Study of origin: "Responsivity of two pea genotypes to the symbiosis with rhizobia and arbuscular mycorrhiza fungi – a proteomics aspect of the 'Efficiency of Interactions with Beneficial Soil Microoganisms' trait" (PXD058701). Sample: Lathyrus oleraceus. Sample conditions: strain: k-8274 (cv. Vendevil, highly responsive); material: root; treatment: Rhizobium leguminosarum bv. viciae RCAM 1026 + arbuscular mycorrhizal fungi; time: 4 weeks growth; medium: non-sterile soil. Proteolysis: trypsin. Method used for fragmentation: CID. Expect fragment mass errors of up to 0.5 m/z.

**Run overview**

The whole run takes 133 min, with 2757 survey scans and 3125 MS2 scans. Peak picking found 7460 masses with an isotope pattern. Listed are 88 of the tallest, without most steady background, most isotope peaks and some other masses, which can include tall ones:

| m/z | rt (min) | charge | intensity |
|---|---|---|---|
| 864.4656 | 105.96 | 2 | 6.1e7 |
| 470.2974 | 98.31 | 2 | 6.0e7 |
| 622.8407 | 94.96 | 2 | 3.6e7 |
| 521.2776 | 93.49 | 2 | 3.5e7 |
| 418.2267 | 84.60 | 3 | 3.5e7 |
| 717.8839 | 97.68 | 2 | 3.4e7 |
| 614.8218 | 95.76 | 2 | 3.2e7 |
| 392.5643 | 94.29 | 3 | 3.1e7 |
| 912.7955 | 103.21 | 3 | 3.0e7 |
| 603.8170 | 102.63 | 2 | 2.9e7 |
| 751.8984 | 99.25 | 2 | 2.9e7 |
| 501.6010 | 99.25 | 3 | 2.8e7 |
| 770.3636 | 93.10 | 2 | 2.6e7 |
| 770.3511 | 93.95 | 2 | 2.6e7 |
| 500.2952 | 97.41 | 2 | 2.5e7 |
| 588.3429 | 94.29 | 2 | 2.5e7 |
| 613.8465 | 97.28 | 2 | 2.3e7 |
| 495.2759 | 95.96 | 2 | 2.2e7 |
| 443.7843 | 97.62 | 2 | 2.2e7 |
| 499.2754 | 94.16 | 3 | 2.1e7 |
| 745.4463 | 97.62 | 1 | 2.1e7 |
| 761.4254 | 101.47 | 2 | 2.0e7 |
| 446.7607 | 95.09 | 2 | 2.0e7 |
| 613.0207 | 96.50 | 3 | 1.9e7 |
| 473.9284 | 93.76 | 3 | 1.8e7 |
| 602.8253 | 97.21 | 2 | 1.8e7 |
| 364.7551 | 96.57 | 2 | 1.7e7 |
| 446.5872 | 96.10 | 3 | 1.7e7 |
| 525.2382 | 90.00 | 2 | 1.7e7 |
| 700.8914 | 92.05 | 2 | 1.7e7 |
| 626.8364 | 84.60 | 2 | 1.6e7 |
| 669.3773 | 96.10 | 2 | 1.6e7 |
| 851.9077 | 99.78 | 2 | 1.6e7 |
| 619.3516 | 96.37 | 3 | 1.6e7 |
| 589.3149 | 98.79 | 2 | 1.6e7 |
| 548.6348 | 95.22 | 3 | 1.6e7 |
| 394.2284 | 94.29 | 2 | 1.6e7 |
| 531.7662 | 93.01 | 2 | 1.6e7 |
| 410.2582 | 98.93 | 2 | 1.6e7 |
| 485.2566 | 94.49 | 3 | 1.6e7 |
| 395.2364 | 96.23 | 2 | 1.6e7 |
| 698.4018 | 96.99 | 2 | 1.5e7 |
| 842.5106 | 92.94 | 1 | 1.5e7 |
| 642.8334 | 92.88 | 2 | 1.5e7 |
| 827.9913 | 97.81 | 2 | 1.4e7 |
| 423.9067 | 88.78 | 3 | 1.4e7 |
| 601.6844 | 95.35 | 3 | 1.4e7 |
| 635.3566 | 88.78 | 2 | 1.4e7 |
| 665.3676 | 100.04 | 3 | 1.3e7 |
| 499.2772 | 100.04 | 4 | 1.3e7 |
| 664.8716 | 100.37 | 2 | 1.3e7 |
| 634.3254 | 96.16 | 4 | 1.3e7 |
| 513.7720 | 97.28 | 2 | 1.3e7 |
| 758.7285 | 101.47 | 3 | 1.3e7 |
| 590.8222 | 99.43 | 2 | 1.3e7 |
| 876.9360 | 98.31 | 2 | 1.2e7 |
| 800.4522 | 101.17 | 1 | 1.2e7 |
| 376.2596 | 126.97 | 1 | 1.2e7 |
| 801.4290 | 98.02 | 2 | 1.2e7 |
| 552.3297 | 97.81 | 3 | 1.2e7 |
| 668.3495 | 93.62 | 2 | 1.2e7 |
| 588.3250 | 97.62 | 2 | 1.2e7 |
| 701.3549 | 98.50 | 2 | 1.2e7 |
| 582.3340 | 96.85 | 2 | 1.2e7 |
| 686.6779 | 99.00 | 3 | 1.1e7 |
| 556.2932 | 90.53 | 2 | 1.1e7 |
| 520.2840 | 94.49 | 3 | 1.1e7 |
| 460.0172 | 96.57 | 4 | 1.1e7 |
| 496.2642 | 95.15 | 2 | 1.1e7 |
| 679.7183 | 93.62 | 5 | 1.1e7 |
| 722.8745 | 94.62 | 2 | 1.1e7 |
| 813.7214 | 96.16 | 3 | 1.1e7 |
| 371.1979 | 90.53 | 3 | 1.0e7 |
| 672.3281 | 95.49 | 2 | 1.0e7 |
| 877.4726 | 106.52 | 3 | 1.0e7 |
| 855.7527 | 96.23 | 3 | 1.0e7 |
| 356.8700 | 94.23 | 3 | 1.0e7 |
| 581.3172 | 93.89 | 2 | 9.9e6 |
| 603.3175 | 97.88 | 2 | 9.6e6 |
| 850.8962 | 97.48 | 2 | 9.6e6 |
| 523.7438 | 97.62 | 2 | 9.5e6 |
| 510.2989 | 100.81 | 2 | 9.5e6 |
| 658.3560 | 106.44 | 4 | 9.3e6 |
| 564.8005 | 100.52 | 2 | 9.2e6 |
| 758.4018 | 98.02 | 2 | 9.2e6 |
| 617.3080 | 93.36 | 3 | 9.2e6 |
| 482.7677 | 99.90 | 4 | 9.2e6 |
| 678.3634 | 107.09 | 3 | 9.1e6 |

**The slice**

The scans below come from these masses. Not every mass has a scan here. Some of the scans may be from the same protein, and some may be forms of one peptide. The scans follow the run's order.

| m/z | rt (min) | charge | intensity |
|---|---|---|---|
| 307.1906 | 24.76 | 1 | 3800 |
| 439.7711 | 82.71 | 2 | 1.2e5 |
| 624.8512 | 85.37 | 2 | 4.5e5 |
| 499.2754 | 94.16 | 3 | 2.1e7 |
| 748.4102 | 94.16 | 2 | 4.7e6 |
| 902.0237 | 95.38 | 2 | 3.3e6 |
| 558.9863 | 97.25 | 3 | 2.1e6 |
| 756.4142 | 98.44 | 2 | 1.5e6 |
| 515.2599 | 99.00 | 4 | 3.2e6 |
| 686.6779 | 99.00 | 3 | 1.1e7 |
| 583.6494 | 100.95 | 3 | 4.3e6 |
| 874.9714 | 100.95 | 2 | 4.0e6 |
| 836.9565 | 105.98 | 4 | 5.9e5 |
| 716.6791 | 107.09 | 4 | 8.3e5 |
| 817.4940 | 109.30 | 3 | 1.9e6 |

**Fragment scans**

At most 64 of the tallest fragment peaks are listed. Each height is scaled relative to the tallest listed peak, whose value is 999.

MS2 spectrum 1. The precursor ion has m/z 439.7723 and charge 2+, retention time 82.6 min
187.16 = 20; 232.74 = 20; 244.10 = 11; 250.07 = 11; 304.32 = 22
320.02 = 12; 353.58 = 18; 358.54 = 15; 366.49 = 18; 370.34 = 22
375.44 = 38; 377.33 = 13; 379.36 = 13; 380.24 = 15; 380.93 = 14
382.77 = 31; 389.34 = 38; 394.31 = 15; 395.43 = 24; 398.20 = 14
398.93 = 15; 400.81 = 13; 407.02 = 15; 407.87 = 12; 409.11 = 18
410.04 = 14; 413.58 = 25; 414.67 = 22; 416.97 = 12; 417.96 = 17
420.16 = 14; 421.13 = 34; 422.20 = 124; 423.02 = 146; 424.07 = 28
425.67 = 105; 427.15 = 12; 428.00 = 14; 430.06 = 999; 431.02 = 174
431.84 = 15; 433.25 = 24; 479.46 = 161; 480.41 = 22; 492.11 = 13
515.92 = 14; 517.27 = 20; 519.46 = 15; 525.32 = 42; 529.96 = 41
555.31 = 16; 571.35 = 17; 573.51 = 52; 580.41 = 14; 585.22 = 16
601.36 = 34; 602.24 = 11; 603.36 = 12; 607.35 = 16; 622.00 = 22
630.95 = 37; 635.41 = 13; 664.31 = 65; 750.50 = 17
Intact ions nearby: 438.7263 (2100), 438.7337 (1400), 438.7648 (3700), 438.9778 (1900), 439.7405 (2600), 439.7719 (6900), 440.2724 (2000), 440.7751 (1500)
Annotation: no ion series assigned
Proposed peptide: unidentified

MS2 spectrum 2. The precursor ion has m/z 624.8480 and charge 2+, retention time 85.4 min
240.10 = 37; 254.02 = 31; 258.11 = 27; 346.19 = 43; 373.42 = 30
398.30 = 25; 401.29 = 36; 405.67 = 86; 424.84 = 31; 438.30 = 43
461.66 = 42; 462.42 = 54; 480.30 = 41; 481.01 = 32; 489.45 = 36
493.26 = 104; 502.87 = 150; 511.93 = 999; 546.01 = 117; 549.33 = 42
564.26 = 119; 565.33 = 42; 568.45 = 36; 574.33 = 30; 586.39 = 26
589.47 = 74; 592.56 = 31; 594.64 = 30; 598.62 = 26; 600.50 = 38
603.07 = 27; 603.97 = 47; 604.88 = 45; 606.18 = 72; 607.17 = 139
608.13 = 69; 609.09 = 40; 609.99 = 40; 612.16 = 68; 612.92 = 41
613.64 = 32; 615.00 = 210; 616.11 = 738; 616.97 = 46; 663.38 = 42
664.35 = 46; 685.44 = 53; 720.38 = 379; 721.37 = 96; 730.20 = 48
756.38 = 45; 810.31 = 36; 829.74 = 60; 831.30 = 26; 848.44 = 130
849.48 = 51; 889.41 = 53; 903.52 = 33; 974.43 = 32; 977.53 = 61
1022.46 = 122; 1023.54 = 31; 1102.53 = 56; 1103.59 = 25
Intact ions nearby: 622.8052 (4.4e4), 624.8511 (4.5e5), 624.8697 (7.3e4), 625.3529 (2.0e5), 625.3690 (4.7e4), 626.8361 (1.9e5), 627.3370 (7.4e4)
Annotation:
346.19 y3
493.26 y4
564.26 y5
663.38 y6
720.38 y7
848.44 y8
977.53 y9
546.01 y10^2
401.29 b4
586.39 b6
685.44 b7
756.38 b8
903.52 b9
974.43 b10
1102.53 b11
258.11 y2-NH3
616.11 precursor-H2O^2
565.33 y5 iso1
721.37 y7 iso1
849.48 y8 iso1
1103.59 b11 iso1
Proposed peptide: ASIEKGVAFAQK
Assignment confidence: 90%

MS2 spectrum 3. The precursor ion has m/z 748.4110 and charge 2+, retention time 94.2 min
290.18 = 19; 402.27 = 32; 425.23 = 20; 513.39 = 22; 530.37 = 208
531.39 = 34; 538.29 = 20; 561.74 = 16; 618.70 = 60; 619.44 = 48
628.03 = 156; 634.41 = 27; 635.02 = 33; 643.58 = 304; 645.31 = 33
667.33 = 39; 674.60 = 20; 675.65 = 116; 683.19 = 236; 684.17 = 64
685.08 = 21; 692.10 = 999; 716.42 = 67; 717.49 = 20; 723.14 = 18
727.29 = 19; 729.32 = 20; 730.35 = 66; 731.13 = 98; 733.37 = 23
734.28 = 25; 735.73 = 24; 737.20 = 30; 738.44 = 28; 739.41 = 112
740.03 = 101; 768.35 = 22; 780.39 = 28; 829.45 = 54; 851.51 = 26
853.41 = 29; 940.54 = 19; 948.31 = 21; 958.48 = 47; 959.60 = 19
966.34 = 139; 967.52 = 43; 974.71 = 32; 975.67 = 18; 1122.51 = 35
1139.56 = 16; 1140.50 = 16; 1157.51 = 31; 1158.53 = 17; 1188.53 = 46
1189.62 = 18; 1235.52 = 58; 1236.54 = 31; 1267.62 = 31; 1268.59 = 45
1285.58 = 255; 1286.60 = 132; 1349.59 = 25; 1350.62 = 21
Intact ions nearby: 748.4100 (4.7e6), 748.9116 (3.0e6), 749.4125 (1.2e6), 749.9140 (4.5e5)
Annotation:
530.37 y4
645.31 y5
716.42 y6
829.45 y7
958.48 y8
1188.53 y10
1285.58 y11
643.58 y11^2
692.10 y12^2
667.33 b6
780.39 b7
851.51 b8
966.34 b9
1122.51 b10
1235.52 b11
1349.59 b12
675.65 b12^2
513.39 y4-NH3
1267.62 y11-H2O
1268.59 y11-NH3
948.31 b9-H2O
739.41 precursor-H2O^2
531.39 y4 iso1
717.49 y6 iso1
959.60 y8 iso1
967.52 b9 iso1
1189.62 y10 iso1
1236.54 b11 iso1
1286.60 y11 iso1
1350.62 b12 iso1
Proposed peptide: IPPTEEIADRINK
Assignment confidence: 99%

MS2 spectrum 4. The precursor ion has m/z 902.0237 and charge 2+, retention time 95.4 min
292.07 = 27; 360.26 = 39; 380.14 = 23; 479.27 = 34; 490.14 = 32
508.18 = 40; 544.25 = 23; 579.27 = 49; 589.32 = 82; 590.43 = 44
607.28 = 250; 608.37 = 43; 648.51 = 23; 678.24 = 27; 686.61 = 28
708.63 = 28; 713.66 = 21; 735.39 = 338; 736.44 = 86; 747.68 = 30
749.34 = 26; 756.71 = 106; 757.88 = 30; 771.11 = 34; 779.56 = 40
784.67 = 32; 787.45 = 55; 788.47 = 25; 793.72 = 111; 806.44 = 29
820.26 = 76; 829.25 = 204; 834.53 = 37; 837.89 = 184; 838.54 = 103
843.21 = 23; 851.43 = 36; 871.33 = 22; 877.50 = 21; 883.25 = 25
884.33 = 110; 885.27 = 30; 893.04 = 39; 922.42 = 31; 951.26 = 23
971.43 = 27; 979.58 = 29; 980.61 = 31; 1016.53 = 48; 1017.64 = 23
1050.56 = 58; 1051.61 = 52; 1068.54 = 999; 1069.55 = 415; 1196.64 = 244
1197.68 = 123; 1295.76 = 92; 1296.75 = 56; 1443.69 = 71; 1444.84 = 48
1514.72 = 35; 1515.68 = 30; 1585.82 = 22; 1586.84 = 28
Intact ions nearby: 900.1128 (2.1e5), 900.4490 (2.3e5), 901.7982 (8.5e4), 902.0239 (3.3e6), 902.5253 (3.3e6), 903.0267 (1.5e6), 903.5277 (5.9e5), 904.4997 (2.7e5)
Annotation:
360.26 y4
787.45 y8
1068.54 y11
1196.64 y12
1295.76 y13
648.51 y13^2
756.71 y15^2
837.89 y16^2
292.07 b2
508.18 b4
607.28 b5
735.39 b6
1016.53 b9
1443.69 b13
1514.72 b14
1585.82 b15
793.72 b15^2
1050.56 y11-H2O
490.14 b4-H2O
589.32 b5-H2O
579.27 a5
829.25 b16^2 or y16-H2O^2
893.04 precursor-H2O^2
608.37 b5 iso1
736.44 b6 iso1
788.47 y8 iso1
1017.64 b9 iso1
1069.55 y11 iso1
1197.68 y12 iso1
1296.75 y13 iso1
1444.84 b13 iso1
1515.68 b14 iso1
Proposed peptide: KYSEVKPALTNLVAAAK
Assignment confidence: 99%

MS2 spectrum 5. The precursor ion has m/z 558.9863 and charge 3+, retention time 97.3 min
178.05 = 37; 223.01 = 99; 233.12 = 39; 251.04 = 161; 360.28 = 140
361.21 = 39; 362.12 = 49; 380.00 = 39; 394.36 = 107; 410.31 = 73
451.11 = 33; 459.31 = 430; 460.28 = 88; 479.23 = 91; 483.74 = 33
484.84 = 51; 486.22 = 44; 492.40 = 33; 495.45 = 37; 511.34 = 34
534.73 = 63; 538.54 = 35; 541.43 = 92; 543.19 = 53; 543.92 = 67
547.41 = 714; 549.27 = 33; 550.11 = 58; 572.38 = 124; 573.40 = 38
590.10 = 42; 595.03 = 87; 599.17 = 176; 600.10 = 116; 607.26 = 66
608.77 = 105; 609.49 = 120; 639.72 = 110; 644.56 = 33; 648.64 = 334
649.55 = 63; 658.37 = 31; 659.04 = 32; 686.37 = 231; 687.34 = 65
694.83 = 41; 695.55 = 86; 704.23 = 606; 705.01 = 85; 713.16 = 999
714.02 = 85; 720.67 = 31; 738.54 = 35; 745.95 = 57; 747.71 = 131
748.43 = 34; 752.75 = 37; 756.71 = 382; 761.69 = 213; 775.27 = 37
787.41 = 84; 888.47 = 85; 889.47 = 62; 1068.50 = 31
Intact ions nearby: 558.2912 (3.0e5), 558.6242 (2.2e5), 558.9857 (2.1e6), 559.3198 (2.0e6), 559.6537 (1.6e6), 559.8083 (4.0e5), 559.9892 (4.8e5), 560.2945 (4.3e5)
Relative to scan 4, the neutral mass is about 128.10 Da lighter. Shared peaks include that scan's y4, y8, y13^2 and y15^2. Moved by the same mass: scan 4's b5 to 479.23 (b4 here), b6 to 607.26 (b5 here), b9 to 888.47 (b8 here).
Annotation:
360.28 y4
459.31 y5
572.38 y6
686.37 y7
787.41 y8
394.36 y8^2
534.73 y11^2
599.17 y12^2
648.64 y13^2
713.16 y14^2
756.71 y15^2
251.04 b2
479.23 b4
607.26 b5
704.23 b6
775.27 b7
888.47 b8
495.45 b9^2
608.77 b11^2
658.37 b12^2
233.12 b2-H2O
362.12 b3-H2O
223.01 a2
361.21 y4 iso1
460.28 y5 iso1
573.40 y6 iso1
889.47 b8 iso1
Proposed peptide: YSEVKPALTNLVAAAK
Assignment confidence: 99%

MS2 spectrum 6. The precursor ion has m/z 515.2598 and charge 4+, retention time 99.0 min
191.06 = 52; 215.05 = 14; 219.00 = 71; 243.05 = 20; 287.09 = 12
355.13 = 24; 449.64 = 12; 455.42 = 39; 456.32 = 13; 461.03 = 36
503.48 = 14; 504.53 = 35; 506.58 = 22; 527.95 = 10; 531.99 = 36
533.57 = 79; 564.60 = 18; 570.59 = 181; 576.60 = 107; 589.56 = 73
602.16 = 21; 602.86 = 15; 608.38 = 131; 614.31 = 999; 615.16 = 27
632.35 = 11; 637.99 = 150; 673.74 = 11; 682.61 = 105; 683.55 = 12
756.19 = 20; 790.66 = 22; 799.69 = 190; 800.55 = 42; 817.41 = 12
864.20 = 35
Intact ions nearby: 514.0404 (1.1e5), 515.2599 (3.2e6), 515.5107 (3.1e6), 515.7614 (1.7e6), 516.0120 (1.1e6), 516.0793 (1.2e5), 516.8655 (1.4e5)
Annotation:
531.99 y10^2
589.56 y11^2
682.61 y12^2
455.42 y12^3
799.69 y14^2
576.60 y15^3
219.00 b2
461.03 b4
191.06 a2
570.59 y15-H2O^3 or y15-NH3^3
608.38 y16-NH3^3 or y16-H2O^3
614.31 y16^3 or y5-H2O
637.99 b17^3 or y17^3
Proposed peptide: FALESFWDGKSSAEDLKK
Assignment confidence: 99%

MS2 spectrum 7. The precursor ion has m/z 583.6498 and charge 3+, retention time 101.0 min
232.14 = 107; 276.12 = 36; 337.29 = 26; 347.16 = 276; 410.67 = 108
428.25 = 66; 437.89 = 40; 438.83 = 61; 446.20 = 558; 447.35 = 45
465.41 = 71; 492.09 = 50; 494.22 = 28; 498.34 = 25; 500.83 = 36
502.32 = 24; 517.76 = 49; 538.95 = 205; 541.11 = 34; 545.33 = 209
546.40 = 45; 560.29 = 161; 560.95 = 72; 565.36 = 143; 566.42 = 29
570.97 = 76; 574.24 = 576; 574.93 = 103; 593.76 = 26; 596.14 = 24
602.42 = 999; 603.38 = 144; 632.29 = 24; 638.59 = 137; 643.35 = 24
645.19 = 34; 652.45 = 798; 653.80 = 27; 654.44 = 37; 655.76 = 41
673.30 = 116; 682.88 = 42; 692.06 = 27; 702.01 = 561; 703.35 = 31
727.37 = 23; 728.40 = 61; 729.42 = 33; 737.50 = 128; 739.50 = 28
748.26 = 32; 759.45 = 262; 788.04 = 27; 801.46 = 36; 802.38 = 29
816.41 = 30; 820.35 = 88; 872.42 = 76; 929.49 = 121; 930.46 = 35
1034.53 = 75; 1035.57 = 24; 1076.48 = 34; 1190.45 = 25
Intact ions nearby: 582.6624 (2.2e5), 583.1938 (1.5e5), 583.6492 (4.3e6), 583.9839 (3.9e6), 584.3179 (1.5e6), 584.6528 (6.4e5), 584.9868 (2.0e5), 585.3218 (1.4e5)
Annotation:
232.14 y2
347.16 y3
446.20 y4
545.33 y5
602.42 y6
673.30 y7
820.35 y8
410.67 y8^2
737.50 y14^2
560.29 y16^3
276.12 b3
703.35 b7
816.41 b8
929.49 b9
465.41 b9^2
1076.48 b10
538.95 b10^2
574.24 b11^2
652.45 b13^2
702.01 b14^2
759.45 b15^2
788.04 b16^2
428.25 y4-H2O
565.36 b11-H2O^2
447.35 y4 iso1
546.40 y5 iso1
603.38 y6 iso1
930.46 b9 iso1
Proposed peptide: AGFPSDKLIFAGVVDGR
Assignment confidence: 99%

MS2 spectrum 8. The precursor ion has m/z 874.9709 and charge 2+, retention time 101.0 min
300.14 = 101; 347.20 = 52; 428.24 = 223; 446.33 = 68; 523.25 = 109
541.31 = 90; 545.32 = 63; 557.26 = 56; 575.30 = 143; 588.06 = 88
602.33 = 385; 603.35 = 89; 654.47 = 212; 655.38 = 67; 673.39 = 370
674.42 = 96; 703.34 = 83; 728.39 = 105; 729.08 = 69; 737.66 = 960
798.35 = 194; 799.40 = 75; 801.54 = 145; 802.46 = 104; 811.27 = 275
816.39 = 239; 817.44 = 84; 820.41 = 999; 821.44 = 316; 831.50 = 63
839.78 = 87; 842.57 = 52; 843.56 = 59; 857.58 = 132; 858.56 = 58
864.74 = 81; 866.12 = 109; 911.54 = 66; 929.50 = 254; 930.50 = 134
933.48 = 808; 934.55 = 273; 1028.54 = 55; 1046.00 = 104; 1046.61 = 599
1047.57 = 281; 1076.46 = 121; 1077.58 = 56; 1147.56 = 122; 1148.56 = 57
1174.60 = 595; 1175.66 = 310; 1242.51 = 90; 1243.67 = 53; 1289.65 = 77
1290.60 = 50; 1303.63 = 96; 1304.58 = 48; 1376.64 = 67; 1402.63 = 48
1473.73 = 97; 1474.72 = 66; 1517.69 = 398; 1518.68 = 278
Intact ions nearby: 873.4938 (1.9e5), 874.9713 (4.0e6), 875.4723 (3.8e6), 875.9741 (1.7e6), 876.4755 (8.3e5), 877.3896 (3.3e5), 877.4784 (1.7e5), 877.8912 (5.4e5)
The same neutral mass as scan 7, at another charge and at about the same time. The peaks in common include that scan's b10, y3, y4, y5, y6, y7, y8 and y14^2.
Annotation:
347.20 y3
446.33 y4
545.32 y5
602.33 y6
673.39 y7
820.41 y8
933.48 y9
1046.61 y10
1174.60 y11
588.06 y11^2
1289.65 y12
1376.64 y13
1473.73 y14
737.66 y14^2
575.30 b6
703.34 b7
816.39 b8
929.50 b9
1076.46 b10
1147.56 b11
1303.63 b13
1402.63 b14
1517.69 b15
428.24 y4-H2O
1028.54 y10-H2O
728.39 y14-H2O^2
557.26 b6-H2O
798.35 b8-H2O
911.54 b9-H2O
866.12 precursor-H2O^2
603.35 y6 iso1
674.42 y7 iso1
817.44 b8 iso1
821.44 y8 iso1
930.50 b9 iso1
934.55 y9 iso1
1047.57 y10 iso1
1077.58 b10 iso1
1148.56 b11 iso1
1175.66 y11 iso1
1290.60 y12 iso1
1304.58 b13 iso1
1474.72 y14 iso1
1518.68 b15 iso1
Proposed peptide: AGFPSDKLIFAGVVDGR
Assignment confidence: 99%

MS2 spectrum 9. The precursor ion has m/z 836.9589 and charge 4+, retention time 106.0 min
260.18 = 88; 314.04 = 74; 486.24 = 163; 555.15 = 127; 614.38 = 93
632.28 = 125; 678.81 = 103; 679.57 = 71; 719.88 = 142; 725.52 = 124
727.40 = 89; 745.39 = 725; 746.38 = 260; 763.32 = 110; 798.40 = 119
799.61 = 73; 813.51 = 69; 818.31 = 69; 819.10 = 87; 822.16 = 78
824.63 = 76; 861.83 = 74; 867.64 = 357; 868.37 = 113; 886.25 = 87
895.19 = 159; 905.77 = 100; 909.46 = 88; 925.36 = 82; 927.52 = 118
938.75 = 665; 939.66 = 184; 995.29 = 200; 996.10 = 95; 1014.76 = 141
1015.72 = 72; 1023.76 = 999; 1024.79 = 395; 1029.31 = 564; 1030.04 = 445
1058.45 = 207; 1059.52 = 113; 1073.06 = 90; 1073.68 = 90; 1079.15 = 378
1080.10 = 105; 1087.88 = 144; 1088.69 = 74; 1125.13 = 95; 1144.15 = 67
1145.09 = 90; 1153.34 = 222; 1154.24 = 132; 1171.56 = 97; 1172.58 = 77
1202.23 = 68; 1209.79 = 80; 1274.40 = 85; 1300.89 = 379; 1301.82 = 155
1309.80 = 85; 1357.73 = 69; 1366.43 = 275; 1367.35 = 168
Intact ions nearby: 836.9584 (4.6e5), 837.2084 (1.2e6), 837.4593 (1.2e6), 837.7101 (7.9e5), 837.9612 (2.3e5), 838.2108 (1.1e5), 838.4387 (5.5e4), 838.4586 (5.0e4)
Annotation:
260.18 y2
486.24 y4
614.38 y5
727.40 y6
798.40 y7
927.52 y8
895.19 y15^2
938.75 y16^2
995.29 y17^2
1023.76 y18^2
1087.88 y19^2
725.52 y19^3
1300.89 y23^2
867.64 y23^3
1073.06 y29^3
632.28 b6
745.39 b7
1058.45 b10
1171.56 b11
678.81 b13^2
1153.34 b21^2
1209.79 b22^2
1274.40 b23^2
1309.80 b24^2
1366.43 b25^2
1029.31 b28^3
909.46 y8-H2O
925.36 b17^2 or b9-H2O
746.38 b7 iso1
1059.52 b10 iso1
1172.58 b11 iso1
Proposed peptide: KGVEAFIPTDLQGLSEYEQKALEALKPELK
Assignment confidence: 99%

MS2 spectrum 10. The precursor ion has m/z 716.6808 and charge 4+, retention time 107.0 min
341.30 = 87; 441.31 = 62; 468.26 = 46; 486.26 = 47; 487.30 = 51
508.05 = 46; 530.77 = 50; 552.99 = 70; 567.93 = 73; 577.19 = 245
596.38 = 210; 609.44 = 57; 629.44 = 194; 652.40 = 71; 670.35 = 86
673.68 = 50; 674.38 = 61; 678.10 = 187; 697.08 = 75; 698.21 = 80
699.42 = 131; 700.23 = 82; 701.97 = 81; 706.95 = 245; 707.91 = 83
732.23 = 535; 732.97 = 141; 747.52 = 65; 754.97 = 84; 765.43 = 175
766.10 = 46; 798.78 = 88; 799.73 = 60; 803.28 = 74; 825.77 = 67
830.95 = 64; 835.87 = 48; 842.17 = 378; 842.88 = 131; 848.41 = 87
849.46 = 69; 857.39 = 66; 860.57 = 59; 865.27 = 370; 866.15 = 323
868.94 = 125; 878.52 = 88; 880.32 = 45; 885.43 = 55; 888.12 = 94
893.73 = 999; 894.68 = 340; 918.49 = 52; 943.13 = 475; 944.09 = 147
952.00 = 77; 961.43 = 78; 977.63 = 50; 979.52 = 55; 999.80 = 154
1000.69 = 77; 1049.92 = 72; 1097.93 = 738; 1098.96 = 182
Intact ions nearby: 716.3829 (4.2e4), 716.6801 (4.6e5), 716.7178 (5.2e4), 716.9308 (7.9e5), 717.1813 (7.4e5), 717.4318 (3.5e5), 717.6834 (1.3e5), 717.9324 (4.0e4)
Annotation:
865.27 y16^2
999.80 y19^2
1097.93 y21^2
732.23 y21^3
798.78 y23^3
670.35 b7
979.52 b10
552.99 b6-H2O
848.41 b17^2 or b9-H2O
893.73 y17^2 or y26^3
943.13 y9 or y18^2
Proposed peptide: ALGVETVPVLVGPVSYLLLSKPAKGVEK
Assignment confidence: 90%

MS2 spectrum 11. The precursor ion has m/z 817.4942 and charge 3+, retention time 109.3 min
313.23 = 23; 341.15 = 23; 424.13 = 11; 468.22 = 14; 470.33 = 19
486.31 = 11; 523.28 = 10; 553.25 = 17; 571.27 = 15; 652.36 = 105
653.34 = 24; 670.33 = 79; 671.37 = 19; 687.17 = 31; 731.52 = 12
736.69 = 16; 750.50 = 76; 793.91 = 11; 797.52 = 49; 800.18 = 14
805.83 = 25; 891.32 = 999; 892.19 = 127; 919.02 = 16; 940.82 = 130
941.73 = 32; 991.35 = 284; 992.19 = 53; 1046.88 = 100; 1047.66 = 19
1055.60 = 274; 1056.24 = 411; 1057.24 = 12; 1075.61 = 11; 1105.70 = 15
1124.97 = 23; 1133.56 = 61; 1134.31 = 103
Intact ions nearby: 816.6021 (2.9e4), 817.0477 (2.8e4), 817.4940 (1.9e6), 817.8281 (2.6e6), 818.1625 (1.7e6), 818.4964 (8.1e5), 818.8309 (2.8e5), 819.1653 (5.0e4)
Annotation:
687.17 y13^2
891.32 y17^2
940.82 y18^2
991.35 y19^2
1055.60 y20^2
1133.56 y22^2
341.15 b4
670.33 b7
1046.88 y20-H2O^2
652.36 b7-H2O
653.34 b7-H2O iso1
671.37 b7 iso1
Proposed peptide: ALGVETVPVLVGPVSYLLLSKPAK
Assignment confidence: 90%

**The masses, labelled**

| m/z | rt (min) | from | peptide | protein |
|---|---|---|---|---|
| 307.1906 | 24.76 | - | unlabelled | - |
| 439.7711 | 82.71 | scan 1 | unlabelled | - |
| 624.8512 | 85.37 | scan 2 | ASIEKGVAFAQK | nemdh |
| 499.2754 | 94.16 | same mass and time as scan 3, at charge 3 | IPPTEEIADRINK | 5-methyltetrahydropteroyltriglutamate--homocysteine S-methyltransferase (A0A068LJH6) |
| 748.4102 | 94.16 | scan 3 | IPPTEEIADRINK | 5-methyltetrahydropteroyltriglutamate--homocysteine S-methyltransferase (A0A068LJH6) |
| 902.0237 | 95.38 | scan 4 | KYSEVKPALTNLVAAAK | 5-methyltetrahydropteroyltriglutamate--homocysteine S-methyltransferase (A0A068LJH6) |
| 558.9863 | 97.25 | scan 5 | YSEVKPALTNLVAAAK | 5-methyltetrahydropteroyltriglutamate--homocysteine S-methyltransferase (A0A068LJH6) |
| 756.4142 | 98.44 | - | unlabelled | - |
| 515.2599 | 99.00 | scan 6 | FALESFWDGKSSAEDLKK | 5-methyltetrahydropteroyltriglutamate--homocysteine S-methyltransferase (A0A068LJH6) |
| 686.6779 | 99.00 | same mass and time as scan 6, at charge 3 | FALESFWDGKSSAEDLKK | 5-methyltetrahydropteroyltriglutamate--homocysteine S-methyltransferase (A0A068LJH6) |
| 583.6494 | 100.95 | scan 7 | AGFPSDKLIFAGVVDGR | 5-methyltetrahydropteroyltriglutamate--homocysteine S-methyltransferase (A0A068LJH6) |
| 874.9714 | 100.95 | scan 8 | AGFPSDKLIFAGVVDGR | 5-methyltetrahydropteroyltriglutamate--homocysteine S-methyltransferase (A0A068LJH6) |
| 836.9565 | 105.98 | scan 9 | KGVEAFIPTDLQGLSEYEQKALEALKPELK | nemdh |
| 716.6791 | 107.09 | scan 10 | ALGVETVPVLVGPVSYLLLSKPAKGVEK | 5-methyltetrahydropteroyltriglutamate--homocysteine S-methyltransferase (A0A068LJH6) |
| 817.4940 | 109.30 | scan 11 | ALGVETVPVLVGPVSYLLLSKPAK | 5-methyltetrahydropteroyltriglutamate--homocysteine S-methyltransferase (A0A068LJH6) |

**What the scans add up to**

- Scans 2 and 9: 2 peptides of malate dehydrogenase (nemdh, O81609). These scans cover residues 352-393 of its 398 residues.
- Scans 3, 4, 5, 6, 7, 8, 10 and 11: 7 peptides of 5-methyltetrahydropteroyltriglutamate--homocysteine S-methyltransferase (KIW84_032937, A0A068LJH6). These scans cover residues 19-36, 146-173, 280-296, 705-717 and 739-755 of its 763 residues.